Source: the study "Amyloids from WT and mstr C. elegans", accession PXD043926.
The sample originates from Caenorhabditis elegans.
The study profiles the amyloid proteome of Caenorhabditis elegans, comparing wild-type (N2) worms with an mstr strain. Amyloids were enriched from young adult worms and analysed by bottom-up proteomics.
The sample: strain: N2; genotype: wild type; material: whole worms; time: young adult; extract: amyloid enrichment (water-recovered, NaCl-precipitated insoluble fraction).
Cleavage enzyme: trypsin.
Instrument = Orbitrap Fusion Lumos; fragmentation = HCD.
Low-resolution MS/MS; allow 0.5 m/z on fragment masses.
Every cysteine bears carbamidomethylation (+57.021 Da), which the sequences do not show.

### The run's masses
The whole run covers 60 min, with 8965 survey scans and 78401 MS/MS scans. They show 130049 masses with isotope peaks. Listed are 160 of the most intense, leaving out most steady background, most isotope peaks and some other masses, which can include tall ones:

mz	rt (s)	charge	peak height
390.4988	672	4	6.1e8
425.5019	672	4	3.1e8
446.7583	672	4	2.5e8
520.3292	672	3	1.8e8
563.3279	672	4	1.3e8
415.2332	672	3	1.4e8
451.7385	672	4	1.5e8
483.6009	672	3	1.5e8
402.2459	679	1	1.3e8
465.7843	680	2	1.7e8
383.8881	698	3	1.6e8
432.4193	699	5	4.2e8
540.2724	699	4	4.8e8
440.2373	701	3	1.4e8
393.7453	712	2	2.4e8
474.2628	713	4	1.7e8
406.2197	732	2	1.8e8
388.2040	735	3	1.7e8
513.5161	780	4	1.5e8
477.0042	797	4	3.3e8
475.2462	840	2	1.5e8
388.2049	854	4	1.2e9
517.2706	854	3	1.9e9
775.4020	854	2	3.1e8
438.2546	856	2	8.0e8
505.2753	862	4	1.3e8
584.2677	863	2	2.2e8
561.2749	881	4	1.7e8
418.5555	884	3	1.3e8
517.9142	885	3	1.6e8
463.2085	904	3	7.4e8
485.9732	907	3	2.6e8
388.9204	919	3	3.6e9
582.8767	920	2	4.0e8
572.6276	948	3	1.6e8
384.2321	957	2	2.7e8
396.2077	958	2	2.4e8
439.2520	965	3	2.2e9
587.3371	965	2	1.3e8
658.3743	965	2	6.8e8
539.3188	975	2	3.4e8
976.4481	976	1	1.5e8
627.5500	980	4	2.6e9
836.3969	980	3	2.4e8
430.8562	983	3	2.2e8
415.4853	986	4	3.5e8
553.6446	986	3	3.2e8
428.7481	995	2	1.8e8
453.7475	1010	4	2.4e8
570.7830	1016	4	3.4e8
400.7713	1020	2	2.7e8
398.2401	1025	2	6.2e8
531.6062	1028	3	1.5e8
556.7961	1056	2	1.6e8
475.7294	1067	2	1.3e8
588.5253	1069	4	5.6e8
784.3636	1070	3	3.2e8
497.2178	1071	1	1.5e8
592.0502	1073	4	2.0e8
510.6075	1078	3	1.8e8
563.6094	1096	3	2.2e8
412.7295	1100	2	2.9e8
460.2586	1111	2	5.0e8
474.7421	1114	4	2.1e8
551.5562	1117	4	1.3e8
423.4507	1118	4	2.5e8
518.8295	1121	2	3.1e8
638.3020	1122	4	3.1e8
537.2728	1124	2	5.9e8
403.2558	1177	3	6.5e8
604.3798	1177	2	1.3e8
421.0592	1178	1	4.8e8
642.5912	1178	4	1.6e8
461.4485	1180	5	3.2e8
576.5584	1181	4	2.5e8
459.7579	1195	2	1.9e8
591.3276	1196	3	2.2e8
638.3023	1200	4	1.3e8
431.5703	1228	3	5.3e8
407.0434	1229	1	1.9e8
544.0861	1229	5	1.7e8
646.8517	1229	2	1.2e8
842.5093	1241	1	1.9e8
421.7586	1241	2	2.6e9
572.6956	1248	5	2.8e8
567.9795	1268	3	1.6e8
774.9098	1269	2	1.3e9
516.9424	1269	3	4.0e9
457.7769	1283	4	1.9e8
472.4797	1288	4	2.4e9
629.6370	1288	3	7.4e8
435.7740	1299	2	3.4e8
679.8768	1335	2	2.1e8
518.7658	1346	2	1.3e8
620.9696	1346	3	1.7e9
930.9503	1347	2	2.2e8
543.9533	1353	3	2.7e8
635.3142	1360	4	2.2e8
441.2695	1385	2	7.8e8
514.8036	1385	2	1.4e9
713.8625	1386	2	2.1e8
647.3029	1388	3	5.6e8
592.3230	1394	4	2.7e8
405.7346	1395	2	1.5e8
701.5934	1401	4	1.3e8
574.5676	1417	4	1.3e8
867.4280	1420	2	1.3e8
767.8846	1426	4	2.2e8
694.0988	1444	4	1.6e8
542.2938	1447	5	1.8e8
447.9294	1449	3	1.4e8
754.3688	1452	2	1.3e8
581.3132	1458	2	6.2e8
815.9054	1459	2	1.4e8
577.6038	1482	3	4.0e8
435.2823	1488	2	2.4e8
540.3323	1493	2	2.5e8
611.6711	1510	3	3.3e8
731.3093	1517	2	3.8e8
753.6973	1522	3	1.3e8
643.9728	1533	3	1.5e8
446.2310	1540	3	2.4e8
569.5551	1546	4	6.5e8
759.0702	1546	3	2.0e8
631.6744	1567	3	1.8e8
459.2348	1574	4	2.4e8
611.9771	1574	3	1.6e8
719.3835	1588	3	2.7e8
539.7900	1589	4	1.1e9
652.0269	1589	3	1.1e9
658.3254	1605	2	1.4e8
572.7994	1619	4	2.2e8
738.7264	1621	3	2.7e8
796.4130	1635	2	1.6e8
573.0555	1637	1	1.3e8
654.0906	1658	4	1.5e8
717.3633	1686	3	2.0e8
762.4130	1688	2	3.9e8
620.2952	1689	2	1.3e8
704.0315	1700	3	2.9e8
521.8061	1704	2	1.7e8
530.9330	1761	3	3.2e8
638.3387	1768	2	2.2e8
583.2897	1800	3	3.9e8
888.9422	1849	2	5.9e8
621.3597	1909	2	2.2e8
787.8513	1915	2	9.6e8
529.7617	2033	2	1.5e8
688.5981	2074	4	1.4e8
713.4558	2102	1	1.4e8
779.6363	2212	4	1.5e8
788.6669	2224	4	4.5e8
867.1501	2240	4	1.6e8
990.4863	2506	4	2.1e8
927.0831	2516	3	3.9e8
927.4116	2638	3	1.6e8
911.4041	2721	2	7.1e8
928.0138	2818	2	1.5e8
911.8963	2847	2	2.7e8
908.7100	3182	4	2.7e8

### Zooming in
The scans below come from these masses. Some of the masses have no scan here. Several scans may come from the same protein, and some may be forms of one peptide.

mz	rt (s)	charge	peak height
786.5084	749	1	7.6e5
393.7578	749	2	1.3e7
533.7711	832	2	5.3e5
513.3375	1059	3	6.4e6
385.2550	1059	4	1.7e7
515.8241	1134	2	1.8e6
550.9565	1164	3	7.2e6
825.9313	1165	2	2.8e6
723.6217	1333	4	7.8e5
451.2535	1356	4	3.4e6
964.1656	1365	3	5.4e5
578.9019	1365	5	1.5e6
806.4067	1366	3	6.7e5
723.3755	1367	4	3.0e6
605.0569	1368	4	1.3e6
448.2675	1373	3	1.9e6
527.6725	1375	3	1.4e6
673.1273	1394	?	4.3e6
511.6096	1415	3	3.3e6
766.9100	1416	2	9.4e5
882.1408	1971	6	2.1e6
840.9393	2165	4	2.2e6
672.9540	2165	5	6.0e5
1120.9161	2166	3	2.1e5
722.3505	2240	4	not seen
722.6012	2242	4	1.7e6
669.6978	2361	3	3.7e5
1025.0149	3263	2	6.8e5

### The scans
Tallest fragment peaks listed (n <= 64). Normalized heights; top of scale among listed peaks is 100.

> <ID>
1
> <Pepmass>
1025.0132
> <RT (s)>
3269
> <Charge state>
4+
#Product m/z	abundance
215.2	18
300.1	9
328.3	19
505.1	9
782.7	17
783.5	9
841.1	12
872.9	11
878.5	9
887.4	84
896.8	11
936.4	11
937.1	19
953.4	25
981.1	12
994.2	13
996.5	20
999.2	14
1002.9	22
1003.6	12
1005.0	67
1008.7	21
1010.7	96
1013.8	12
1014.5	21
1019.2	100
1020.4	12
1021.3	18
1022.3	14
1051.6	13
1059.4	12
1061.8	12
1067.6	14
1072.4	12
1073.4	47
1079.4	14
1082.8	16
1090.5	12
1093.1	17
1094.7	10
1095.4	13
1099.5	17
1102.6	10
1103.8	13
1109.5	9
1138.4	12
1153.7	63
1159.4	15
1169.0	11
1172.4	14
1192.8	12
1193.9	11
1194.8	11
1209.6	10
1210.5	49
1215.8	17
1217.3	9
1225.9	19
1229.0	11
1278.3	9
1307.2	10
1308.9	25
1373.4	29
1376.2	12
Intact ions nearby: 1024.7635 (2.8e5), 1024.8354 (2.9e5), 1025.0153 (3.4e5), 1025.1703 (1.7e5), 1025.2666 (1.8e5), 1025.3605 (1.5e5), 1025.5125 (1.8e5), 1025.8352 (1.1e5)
Call: AKGGEEPLPEAIWWLLCTGDVPSEAQTAAITKEWNAR isolated at M+2 [probable]
Fragment ions: {"505.1": "b10^2", "887.4": "y16^2", "994.2": "y18^2", "1008.7": "b10", "1073.4": "y20^2", "1103.8": "b20-H2O^2", "1192.8": "b12", "1193.9": "b12 iso1", "1209.6": "y22^2"}

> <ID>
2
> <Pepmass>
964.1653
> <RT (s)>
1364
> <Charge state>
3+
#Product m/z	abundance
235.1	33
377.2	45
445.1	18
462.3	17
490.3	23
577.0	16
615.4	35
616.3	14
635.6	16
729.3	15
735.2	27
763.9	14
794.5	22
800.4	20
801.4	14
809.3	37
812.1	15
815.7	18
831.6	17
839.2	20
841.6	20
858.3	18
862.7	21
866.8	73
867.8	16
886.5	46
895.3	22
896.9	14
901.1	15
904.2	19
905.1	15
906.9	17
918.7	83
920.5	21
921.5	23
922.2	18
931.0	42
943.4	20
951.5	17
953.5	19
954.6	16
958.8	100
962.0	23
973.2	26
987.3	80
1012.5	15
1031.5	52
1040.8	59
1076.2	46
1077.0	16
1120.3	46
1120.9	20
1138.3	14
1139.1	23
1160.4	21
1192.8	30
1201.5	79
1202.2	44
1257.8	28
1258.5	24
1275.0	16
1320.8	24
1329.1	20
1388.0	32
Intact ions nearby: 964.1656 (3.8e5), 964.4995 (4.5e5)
Call: YAAALYSAGHKQNKLDQISTDLNNVR [confident]
Fragment ions: {"235.1": "b2", "377.2": "b4", "462.3": "a5", "490.3": "b5", "615.4": "y5", "616.3": "y5 iso1", "809.3": "b15^2", "815.7": "y14^2", "831.6": "y7", "862.7": "y23^3", "866.8": "b16^2", "886.5": "y24^3", "918.7": "y8", "921.5": "b17-H2O^2", "943.4": "y16^2", "987.3": "b18^2", "1012.5": "y17^2", "1031.5": "y9", "1040.8": "y18^2", "1076.2": "y19^2", "1201.5": "y21^2", "1257.8": "y22^2", "1329.1": "y24^2"}

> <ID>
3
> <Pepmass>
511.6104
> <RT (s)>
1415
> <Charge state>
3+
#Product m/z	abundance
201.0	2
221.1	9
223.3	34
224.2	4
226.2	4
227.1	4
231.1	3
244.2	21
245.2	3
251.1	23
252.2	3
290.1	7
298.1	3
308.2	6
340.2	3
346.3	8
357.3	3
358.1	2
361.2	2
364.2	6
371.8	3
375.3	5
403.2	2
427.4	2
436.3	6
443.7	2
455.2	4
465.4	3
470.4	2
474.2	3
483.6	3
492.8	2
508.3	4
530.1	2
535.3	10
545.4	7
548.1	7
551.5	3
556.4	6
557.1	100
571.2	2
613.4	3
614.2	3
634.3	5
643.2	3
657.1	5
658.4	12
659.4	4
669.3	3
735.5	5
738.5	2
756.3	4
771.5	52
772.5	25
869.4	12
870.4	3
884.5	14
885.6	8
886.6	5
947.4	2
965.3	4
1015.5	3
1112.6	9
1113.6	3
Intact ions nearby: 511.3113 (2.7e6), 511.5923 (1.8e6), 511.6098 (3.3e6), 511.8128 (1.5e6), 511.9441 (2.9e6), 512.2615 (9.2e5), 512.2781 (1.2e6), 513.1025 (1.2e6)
Call: GYSIPECQKLLPK [confident]
Fragment ions: {"221.1": "b2", "226.2": "y2-H2O", "244.2": "y2", "290.1": "b3-H2O", "308.2": "b3", "357.3": "y3", "470.4": "y4", "508.3": "y8^2", "557.1": "y9^2", "613.4": "y10^2", "657.1": "y11^2", "738.5": "y12^2", "869.4": "y7-NH3", "870.4": "y7-NH3 iso1", "1015.5": "y8", "1112.6": "y9", "1113.6": "y9 iso1"}

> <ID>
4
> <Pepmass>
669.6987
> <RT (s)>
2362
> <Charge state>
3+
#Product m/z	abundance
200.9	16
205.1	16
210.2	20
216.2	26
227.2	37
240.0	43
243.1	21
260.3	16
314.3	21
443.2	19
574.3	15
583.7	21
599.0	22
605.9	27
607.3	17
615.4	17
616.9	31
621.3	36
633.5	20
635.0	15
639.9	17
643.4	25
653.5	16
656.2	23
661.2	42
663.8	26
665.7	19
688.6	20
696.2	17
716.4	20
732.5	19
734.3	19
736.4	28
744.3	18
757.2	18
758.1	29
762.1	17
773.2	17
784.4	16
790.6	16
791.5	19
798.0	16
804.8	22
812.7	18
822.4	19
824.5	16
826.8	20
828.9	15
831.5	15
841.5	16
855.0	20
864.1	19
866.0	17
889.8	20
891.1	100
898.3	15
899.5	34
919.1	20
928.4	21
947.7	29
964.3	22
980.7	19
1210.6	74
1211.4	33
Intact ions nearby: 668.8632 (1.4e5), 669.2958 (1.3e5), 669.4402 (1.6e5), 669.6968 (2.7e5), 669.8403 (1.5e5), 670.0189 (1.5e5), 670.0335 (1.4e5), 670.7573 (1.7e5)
Call: ILEALEKPTIYDFAIDR [confident]
Fragment ions: {"227.2": "b2", "605.9": "y10^2", "621.3": "y5", "663.8": "precursor-H2O^3", "734.3": "y12^2", "736.4": "y6", "891.1": "y15^2", "899.5": "y7", "947.7": "y16^2", "1210.6": "y10", "1211.4": "y10 iso1"}

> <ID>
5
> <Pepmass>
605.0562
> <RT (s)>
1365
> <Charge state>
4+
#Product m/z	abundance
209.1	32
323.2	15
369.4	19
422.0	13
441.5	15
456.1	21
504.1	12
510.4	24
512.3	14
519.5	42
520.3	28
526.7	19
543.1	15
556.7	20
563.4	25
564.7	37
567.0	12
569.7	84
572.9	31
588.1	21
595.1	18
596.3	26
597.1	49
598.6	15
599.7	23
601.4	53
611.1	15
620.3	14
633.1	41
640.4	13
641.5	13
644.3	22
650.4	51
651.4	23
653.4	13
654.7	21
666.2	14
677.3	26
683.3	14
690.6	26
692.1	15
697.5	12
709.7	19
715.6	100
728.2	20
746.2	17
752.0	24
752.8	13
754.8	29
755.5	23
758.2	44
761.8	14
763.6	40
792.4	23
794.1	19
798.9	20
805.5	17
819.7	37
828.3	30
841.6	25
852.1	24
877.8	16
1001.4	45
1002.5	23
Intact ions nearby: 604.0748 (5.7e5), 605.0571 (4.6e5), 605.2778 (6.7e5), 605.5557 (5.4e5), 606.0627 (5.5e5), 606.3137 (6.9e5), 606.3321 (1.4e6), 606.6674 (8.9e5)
Call: AHRGELFVQVTSAEELSSSNQK [probable]
Fragment ions: {"209.1": "b2", "456.1": "b8^2", "563.4": "y5", "569.7": "b10^2", "620.3": "b11^2", "650.4": "y6", "651.4": "y6 iso1", "763.6": "b14^2 or y7", "828.3": "b15^2", "877.8": "y16^2"}

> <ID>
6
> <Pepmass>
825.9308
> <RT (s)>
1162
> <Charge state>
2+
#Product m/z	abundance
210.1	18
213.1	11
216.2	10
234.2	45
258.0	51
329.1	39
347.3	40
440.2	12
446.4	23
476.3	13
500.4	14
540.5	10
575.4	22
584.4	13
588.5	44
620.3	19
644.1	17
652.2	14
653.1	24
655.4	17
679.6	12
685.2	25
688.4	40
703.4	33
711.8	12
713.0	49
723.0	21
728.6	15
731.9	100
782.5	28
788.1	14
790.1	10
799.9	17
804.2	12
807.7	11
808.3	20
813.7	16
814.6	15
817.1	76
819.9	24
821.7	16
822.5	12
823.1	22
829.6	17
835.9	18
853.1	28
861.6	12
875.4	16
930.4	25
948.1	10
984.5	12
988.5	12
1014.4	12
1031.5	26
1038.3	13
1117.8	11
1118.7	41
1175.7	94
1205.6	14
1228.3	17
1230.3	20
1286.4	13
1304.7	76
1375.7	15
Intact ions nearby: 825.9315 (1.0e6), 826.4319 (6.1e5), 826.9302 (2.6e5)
Call: STSAEGSTNLKEVLSK [confident]
Fragment ions: {"216.2": "y2-H2O", "234.2": "y2", "329.1": "b4-H2O", "347.3": "y3", "446.4": "y4", "476.3": "b5", "575.4": "y5", "588.5": "y11^2", "620.3": "b7", "653.1": "y12^2 or b13^2", "688.4": "y13^2", "703.4": "y6", "731.9": "y14^2", "782.5": "y15^2", "817.1": "precursor-H2O^2", "930.4": "b10-H2O", "1031.5": "y9", "1118.7": "y10", "1175.7": "y11", "1205.6": "b12", "1304.7": "y12 or b13", "1375.7": "y13"}

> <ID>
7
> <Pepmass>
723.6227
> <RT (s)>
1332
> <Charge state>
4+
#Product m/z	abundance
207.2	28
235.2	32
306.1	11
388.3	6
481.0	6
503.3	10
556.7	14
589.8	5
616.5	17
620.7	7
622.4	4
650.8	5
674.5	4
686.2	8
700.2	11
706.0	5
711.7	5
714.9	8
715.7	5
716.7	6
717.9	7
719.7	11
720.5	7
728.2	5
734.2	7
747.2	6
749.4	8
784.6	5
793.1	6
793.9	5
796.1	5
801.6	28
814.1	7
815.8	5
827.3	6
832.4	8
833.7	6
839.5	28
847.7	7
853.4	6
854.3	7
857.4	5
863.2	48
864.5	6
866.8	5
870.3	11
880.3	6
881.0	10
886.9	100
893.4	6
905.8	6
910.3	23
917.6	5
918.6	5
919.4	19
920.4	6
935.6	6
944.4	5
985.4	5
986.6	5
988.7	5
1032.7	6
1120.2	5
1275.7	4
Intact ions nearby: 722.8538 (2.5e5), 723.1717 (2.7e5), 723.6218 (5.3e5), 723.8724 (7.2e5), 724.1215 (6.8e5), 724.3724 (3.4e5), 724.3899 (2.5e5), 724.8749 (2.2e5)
Call: YAAALYSAGHKQNKLDQISTDLN[Deamidated]NVR [likely]; else YAAALYSAGHKQNKLDQISTDLNN[Deamidated]VR [unlikely]
Fragment ions (top candidate): {"207.2": "a2", "235.2": "b2", "306.1": "b3", "388.3": "y3", "503.3": "y4 or b10^2", "616.5": "y5", "801.6": "y21^3", "832.4": "y7", "839.5": "y22^3", "863.2": "y23^3", "886.9": "y24^3", "910.3": "y25^3", "919.4": "y8", "920.4": "y8 iso1", "1120.2": "y20^2", "1275.7": "y11"}

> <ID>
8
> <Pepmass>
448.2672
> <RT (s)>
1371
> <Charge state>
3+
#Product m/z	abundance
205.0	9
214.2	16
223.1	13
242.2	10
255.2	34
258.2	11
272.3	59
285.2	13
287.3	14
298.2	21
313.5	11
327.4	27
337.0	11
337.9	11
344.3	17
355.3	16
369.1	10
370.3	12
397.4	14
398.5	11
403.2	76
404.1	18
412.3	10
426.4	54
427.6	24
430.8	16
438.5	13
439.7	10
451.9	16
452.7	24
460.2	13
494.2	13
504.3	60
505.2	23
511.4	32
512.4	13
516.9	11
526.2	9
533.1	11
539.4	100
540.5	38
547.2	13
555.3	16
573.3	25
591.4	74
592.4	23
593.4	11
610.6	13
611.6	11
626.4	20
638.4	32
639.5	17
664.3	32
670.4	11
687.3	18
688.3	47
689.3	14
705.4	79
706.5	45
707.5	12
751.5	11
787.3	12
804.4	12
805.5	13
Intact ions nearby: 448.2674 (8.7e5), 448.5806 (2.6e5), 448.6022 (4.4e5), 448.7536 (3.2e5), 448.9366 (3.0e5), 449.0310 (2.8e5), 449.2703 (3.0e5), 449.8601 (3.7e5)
Call: KIIALVNSTMPR [confident]
Fragment ions: {"242.2": "b2", "272.3": "y2", "355.3": "b3", "403.2": "y3", "404.1": "y3 iso1", "426.4": "b4", "504.3": "y4", "505.2": "y4 iso1", "539.4": "b5", "540.5": "b5 iso1", "573.3": "y5-H2O", "591.4": "y5", "592.4": "y5 iso1", "638.4": "b6", "639.5": "b6 iso1", "705.4": "y6", "706.5": "y6 iso1", "804.4": "y7"}

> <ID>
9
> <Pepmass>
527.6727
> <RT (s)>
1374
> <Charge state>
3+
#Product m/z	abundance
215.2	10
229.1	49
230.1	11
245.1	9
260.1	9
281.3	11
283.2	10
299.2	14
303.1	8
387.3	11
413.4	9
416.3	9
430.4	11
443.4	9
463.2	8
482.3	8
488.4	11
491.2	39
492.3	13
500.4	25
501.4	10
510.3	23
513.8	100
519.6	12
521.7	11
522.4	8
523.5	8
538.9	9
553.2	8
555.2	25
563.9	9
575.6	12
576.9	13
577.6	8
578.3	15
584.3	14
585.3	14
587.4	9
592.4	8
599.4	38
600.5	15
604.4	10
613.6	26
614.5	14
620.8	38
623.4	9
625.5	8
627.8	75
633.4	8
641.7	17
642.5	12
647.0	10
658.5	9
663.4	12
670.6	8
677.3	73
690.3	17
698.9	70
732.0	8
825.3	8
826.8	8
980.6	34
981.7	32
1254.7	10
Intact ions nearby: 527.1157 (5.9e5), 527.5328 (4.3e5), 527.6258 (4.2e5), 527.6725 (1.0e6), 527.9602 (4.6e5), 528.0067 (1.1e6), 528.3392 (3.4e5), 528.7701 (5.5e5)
Call: GK[Carbamyl]IMKPGKVVLVLR [possible]; else GKIMK[Carbamyl]PGKVVLVLR [possible]
Fragment ions (top candidate): {"229.1": "b2", "387.3": "y3", "491.2": "y9^2", "500.4": "y4", "501.4": "y4 iso1", "521.7": "precursor-H2O^3", "555.2": "y10^2", "584.3": "b5-NH3", "599.4": "y5", "600.5": "y5 iso1", "620.8": "y11^2", "677.3": "y12^2", "826.8": "y7", "980.6": "y9"}

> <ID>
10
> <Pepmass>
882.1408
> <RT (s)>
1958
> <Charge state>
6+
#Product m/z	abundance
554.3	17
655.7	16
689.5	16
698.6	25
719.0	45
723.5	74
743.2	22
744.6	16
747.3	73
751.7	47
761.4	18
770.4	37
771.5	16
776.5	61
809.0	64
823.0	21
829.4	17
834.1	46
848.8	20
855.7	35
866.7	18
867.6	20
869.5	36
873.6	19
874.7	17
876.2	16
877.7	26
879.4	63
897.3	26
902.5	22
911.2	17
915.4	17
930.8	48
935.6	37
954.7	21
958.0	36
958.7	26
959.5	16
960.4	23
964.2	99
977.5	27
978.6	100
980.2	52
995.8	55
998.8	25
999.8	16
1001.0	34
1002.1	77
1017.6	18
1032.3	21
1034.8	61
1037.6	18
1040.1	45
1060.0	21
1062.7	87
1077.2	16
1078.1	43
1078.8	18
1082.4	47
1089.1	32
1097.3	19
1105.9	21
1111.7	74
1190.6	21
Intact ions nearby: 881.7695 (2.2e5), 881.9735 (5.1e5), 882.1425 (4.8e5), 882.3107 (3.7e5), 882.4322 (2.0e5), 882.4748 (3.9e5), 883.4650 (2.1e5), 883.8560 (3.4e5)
Call: unknown

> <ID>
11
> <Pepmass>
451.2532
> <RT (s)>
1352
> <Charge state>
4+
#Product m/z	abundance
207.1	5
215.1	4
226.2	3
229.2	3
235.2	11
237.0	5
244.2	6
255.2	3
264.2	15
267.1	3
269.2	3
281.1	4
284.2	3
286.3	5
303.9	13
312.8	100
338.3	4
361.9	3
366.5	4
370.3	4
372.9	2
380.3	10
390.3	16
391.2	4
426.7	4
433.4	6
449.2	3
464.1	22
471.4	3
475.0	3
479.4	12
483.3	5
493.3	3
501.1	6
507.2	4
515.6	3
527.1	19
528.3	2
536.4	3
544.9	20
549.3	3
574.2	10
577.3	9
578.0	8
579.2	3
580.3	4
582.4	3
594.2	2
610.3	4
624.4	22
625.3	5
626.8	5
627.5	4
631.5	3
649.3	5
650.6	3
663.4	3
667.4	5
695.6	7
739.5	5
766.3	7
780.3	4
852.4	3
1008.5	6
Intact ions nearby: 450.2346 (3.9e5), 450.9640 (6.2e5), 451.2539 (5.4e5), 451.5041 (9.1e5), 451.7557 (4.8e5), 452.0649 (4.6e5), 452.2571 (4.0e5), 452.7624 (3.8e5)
Call: AVLEHVTSLLDPHSKR [confident]
Fragment ions: {"264.2": "y4^2", "284.2": "b3", "312.8": "y5^2", "390.3": "y3", "391.2": "y3 iso1", "464.1": "y12^3", "483.3": "y8^2", "527.1": "y9^2 or y4", "544.9": "y14^3", "577.3": "y10^2", "624.4": "y5", "625.3": "y5 iso1", "649.3": "b6", "695.6": "y12^2", "739.5": "y6", "852.4": "y7"}

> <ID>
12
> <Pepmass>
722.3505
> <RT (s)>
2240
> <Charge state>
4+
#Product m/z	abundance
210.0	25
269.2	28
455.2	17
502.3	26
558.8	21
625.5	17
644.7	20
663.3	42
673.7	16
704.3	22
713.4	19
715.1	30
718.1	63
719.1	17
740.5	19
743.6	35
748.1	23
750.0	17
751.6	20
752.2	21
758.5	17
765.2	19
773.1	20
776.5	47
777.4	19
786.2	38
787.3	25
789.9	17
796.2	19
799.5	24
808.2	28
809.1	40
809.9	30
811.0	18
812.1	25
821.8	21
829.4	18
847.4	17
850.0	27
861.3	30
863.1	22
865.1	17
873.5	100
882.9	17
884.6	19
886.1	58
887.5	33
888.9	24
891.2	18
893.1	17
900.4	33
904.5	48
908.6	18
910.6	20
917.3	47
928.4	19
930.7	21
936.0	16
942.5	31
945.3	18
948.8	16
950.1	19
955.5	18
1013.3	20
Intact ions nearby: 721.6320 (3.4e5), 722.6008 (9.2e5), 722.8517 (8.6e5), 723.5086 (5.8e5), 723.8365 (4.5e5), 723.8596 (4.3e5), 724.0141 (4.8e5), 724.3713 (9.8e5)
Call: HMGEMEANLEKLEEELVQINKNCK [confident]
Fragment ions: {"269.2": "b2", "455.2": "b4", "502.3": "y8^2 or y12^3", "663.3": "y5 or y16^3", "718.1": "precursor-H2O^4", "758.5": "y6-H2O", "776.5": "y6", "777.4": "y6 iso1", "809.1": "y13^2", "886.1": "b15^2", "887.5": "y7-NH3", "900.4": "b8", "904.5": "y7", "917.3": "y23^3", "942.5": "b16^2"}

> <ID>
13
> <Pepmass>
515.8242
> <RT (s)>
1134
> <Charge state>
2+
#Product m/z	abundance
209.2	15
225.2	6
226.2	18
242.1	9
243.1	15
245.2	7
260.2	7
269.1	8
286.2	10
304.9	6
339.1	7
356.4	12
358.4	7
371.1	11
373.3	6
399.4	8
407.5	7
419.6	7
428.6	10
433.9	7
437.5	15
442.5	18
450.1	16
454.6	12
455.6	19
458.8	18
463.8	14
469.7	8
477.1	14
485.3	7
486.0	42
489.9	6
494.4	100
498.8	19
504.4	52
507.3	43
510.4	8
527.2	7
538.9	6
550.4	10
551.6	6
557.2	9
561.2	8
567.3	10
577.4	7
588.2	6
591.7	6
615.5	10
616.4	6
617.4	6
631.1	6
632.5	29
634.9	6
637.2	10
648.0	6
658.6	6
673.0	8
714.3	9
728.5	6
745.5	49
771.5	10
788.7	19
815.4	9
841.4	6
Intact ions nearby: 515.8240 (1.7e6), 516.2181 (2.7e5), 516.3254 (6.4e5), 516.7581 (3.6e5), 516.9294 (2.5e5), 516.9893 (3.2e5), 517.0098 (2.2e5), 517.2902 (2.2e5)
Call: NK[Carbamyl]LKPFLK [probable]
Fragment ions: {"260.2": "y2", "269.1": "b2-NH3", "286.2": "b2", "373.3": "y6^2", "399.4": "b3", "458.8": "y7^2", "504.4": "y4", "510.4": "b4-NH3", "527.2": "b4", "632.5": "y5", "728.5": "y6-NH3", "745.5": "y6", "771.5": "b6"}

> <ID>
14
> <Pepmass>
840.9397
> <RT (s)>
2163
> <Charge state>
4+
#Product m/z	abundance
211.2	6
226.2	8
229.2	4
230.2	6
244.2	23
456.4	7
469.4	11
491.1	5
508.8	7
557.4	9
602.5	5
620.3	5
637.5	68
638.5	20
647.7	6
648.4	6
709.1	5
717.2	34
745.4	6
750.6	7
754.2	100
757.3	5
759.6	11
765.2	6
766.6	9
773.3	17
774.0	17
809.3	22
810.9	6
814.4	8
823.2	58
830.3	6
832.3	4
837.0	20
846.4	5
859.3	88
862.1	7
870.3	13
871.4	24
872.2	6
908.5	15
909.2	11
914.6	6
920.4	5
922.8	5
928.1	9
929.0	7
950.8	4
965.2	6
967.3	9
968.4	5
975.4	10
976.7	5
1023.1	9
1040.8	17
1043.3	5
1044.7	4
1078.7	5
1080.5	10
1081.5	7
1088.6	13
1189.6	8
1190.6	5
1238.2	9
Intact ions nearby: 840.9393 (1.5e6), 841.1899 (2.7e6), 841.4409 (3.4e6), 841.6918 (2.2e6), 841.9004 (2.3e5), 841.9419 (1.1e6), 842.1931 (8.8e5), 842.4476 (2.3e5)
Call: KINFVEDEITKDLVPIPDYDEHIPAPQPK [confident]
Fragment ions: {"226.2": "y2-H2O", "244.2": "y2", "469.4": "y4", "508.8": "y9^2", "602.5": "b5", "637.5": "y6", "638.5": "y6 iso1", "717.2": "b12^2", "750.6": "y7", "754.2": "y13^2", "773.3": "b13^2", "823.2": "b14^2", "846.4": "b7", "859.3": "y15^2", "871.4": "b15^2 or b22^3", "908.5": "y16^2", "928.1": "b16^2", "975.4": "b8", "1040.8": "y27^3", "1088.6": "b9", "1189.6": "b10", "1190.6": "b10 iso1"}

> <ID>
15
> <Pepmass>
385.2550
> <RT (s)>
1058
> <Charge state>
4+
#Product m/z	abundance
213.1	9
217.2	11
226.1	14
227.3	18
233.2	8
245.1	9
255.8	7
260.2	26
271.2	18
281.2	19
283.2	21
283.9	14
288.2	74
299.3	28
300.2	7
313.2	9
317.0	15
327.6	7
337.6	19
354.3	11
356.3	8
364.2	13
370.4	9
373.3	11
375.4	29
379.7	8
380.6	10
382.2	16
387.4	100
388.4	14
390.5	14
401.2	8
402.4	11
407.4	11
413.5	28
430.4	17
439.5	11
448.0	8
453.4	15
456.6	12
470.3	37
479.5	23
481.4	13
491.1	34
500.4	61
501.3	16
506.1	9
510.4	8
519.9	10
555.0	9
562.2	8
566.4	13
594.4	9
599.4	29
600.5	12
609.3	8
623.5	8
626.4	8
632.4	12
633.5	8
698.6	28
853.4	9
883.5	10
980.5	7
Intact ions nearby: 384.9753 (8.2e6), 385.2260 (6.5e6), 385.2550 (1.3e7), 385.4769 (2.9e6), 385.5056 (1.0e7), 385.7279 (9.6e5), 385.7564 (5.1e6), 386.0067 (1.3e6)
Call: GKIMKPGKVVLVLR [confident]
Fragment ions: {"271.2": "a3 or y2-NH3", "281.2": "b3-H2O or b8^3", "288.2": "y2", "299.3": "b3", "327.6": "y9^3", "387.4": "y3", "388.4": "y3 iso1", "430.4": "b4", "470.3": "b9^2", "491.1": "y9^2", "500.4": "y4", "501.3": "y4 iso1", "519.9": "b10^2", "555.0": "y10^2", "599.4": "y5", "600.5": "y5 iso1", "698.6": "y6"}

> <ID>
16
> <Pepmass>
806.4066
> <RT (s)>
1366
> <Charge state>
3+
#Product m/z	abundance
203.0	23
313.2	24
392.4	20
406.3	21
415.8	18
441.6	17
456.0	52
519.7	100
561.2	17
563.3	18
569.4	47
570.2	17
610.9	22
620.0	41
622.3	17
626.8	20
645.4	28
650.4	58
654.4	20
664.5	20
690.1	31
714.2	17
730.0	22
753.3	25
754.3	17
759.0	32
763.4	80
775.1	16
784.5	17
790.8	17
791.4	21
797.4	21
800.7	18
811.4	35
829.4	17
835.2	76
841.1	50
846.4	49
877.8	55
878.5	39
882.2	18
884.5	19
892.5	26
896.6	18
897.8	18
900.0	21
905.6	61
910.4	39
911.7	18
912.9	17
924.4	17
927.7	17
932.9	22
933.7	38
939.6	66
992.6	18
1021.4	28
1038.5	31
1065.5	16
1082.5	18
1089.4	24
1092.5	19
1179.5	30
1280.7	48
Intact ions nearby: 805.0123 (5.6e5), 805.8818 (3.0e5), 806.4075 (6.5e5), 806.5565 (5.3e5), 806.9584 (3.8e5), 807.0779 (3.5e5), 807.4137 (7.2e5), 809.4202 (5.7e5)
The same neutral mass as scan 5, in a different charge state and at about the same time. The peaks in common include scan 5's b8^2, b10^2, b11^2, y5, y6 and y16^2.
Call: AHRGELFVQVTSAEELSSSNQK [confident]
Fragment ions: {"406.3": "b7^2", "456.0": "b8^2", "519.7": "b9^2", "563.3": "y5", "569.4": "b10^2", "610.9": "b11-H2O^2", "620.0": "b11^2", "650.4": "y6", "654.4": "b12-H2O^2", "690.1": "y13^2 or b13-H2O^2", "763.4": "y7", "800.7": "precursor-H2O^3", "811.4": "b7", "877.8": "y16^2", "884.5": "b16^2", "892.5": "y8", "910.4": "b8", "1021.4": "y9", "1038.5": "b9", "1092.5": "y10", "1179.5": "y11", "1280.7": "y12"}

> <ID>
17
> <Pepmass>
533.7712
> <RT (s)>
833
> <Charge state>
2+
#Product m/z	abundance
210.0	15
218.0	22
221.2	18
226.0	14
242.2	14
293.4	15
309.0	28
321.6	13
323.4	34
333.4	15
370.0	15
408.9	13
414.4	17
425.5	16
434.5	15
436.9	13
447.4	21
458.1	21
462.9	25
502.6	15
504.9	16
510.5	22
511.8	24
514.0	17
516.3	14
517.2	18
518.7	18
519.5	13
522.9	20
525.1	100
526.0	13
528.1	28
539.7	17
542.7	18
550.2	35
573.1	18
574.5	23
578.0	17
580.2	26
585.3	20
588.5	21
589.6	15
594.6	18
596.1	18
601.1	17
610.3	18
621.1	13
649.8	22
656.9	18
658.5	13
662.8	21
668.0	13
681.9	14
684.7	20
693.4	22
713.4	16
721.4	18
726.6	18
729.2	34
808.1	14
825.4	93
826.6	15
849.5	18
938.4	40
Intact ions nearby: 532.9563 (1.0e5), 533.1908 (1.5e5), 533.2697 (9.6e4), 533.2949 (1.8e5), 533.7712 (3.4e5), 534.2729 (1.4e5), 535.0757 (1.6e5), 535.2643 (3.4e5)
Call: KICDGFQAK [confident]
Fragment ions: {"218.0": "y2", "242.2": "b2", "333.4": "y6^2", "517.2": "b4", "525.1": "precursor-H2O^2", "550.2": "y5", "721.4": "b6", "825.4": "y7", "849.5": "b7", "938.4": "y8"}

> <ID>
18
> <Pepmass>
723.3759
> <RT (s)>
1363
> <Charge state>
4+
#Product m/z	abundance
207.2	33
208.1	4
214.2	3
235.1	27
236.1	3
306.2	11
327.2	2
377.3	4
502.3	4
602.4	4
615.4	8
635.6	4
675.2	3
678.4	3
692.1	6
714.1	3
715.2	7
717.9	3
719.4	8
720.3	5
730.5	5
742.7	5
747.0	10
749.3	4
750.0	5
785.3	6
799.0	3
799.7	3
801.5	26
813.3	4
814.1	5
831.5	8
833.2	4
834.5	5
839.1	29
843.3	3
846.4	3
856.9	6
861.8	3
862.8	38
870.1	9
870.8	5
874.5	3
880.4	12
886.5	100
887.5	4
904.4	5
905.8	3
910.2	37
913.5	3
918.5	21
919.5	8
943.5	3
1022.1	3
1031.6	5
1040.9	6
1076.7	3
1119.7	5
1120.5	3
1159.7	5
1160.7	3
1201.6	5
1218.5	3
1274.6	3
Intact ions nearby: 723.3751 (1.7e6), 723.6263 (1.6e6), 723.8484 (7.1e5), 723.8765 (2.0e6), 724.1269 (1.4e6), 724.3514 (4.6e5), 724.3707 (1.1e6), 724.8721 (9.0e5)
Same neutral mass as scan 2, in a different charge state and at about the same time. Recurring here: scan 2's b4, y5, y7, y8, y9, y16^2, y23^3 and y24^3.
Call: YAAALYSAGHKQNKLDQISTDLNNVR [confident]
Fragment ions: {"207.2": "a2", "235.1": "b2", "306.2": "b3", "377.3": "b4", "502.3": "y4", "615.4": "y5", "730.5": "y6", "747.0": "y20^3", "801.5": "y21^3", "831.5": "y7", "839.1": "y22^3", "862.8": "y23^3", "880.4": "y24-H2O^3", "886.5": "y24^3", "910.2": "y25^3", "918.5": "y8", "919.5": "y8 iso1", "943.5": "y16^2", "1031.6": "y9", "1119.7": "y20^2", "1159.7": "y10", "1160.7": "y10 iso1", "1274.6": "y11"}

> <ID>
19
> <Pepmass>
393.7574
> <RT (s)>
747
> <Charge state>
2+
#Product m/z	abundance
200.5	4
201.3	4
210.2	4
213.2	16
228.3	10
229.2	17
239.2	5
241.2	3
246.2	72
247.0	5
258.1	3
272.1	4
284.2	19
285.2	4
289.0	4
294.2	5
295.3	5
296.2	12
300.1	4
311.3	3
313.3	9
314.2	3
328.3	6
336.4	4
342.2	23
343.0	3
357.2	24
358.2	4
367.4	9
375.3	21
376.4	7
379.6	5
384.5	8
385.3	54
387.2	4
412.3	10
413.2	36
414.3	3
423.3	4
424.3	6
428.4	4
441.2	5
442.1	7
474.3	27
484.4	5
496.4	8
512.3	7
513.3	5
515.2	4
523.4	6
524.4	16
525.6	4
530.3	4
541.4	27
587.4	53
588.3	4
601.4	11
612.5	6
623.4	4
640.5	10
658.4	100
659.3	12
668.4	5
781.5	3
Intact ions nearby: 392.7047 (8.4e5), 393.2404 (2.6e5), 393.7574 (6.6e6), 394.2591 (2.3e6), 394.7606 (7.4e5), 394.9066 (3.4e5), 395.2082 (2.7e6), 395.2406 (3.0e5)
Call: KALVEVK [confident]
Fragment ions: {"228.3": "y2-H2O", "229.2": "y2-NH3", "246.2": "y2", "295.3": "b3-H2O", "296.2": "b3-NH3", "313.3": "b3", "357.2": "y3-H2O", "375.3": "y3", "376.4": "y3 iso1", "412.3": "b4", "474.3": "y4", "523.4": "b5-H2O", "524.4": "b5-NH3", "541.4": "b5", "587.4": "y5", "588.3": "y5 iso1", "623.4": "b6-NH3", "640.5": "b6", "658.4": "y6", "659.3": "y6 iso1"}

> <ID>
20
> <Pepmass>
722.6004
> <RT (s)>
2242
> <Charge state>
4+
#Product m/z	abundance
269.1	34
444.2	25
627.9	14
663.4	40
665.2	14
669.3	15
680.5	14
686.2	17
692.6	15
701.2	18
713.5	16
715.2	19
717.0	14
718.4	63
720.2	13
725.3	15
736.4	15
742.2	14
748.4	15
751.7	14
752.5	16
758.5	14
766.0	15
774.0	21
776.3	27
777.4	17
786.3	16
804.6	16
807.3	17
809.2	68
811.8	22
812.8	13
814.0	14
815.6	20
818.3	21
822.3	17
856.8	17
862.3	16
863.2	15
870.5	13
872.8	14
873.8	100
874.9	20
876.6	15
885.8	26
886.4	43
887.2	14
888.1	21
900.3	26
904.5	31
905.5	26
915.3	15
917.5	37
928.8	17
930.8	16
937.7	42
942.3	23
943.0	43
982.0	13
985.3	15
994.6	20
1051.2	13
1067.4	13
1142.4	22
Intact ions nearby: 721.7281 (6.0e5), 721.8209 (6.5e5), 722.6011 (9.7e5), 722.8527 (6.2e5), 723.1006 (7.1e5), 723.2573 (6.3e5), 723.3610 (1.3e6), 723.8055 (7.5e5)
Call: HMGEMEANLEKLEEELVQINKNCK isolated at M+1 [confident]
Fragment ions: {"269.1": "b2", "663.4": "y5", "692.6": "b12^2", "715.2": "b6", "752.5": "y12^2", "776.3": "y6", "777.4": "y6 iso1", "786.3": "b7", "809.2": "y13^2", "873.8": "y22^3", "900.3": "b8", "904.5": "y7", "917.5": "y23^3", "937.7": "y15^2", "1051.2": "y17^2", "1142.4": "b10"}

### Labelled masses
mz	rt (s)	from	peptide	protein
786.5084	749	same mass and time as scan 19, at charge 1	KALVEVK	rpl-27
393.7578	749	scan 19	KALVEVK	rpl-27
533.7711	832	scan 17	KICDGFQAK	vha-6
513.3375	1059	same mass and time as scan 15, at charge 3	GKIMKPGKVVLVLR	rpl-27
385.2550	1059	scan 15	GKIMKPGKVVLVLR	rpl-27
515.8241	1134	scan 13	NK[Carbamyl]LKPFLK	rpl-27
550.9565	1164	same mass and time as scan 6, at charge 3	STSAEGSTNLKEVLSK	cts-1
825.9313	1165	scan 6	STSAEGSTNLKEVLSK	cts-1
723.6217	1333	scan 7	YAAALYSAGHKQNKLDQISTDLN[Deamidated]NVR (site uncertain)	atp-3
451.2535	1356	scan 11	AVLEHVTSLLDPHSKR	vha-6
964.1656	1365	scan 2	YAAALYSAGHKQNKLDQISTDLNNVR	atp-3
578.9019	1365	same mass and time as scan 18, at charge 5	YAAALYSAGHKQNKLDQISTDLNNVR	atp-3
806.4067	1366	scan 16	AHRGELFVQVTSAEELSSSNQK	atp-3
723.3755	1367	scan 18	YAAALYSAGHKQNKLDQISTDLNNVR	atp-3
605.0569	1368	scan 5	AHRGELFVQVTSAEELSSSNQK	atp-3
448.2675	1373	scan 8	KIIALVNSTMPR	Acetyl-CoA hydrolase (Q09657)
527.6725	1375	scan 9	GK[Carbamyl]IMKPGKVVLVLR (site uncertain)	rpl-27
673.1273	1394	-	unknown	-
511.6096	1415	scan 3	GYSIPECQKLLPK	cts-1
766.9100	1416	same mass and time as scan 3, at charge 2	GYSIPECQKLLPK	cts-1
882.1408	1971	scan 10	unknown	-
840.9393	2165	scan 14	KINFVEDEITKDLVPIPDYDEHIPAPQPK	vha-6
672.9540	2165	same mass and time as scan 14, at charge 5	KINFVEDEITKDLVPIPDYDEHIPAPQPK	vha-6
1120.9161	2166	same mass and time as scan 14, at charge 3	KINFVEDEITKDLVPIPDYDEHIPAPQPK	vha-6
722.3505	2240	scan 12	HMGEMEANLEKLEEELVQINKNCK	vha-6
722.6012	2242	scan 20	HMGEMEANLEKLEEELVQINKNCK isolated at M+1	vha-6
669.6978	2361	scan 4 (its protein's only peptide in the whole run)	ILEALEKPTIYDFAIDR	mrps-26 (rests on one peptide)
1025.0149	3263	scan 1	AKGGEEPLPEAIWWLLCTGDVPSEAQTAAITKEWNAR isolated at M+2	cts-1

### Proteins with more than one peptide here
- Scans 1, 3 and 6: 3 peptides of Probable citrate synthase, mitochondrial (cts-1, P34575). These scans cover residues 26-41 and 97-146 of its 468 residues.
- Scans 2, 5, 7, 16 and 18: 2 peptides of Oligomycin sensitivity conferral protein (atp-3, Q7JNG1). These scans cover residues 55-80 and 149-170 of its 228 residues.
- Scans 9, 13, 15 and 19: 3 peptides of Large ribosomal subunit protein eL27 (rpl-27, P91914). These scans cover residues 2-15, 66-73 and 109-115 of its 136 residues.
- Scans 11, 12, 14, 17 and 20: 4 peptides of V-type proton ATPase 116 kDa subunit a 3 (vha-6, G5EGP4). These scans cover residues 64-116, 130-145 and 246-254 of its 865 residues.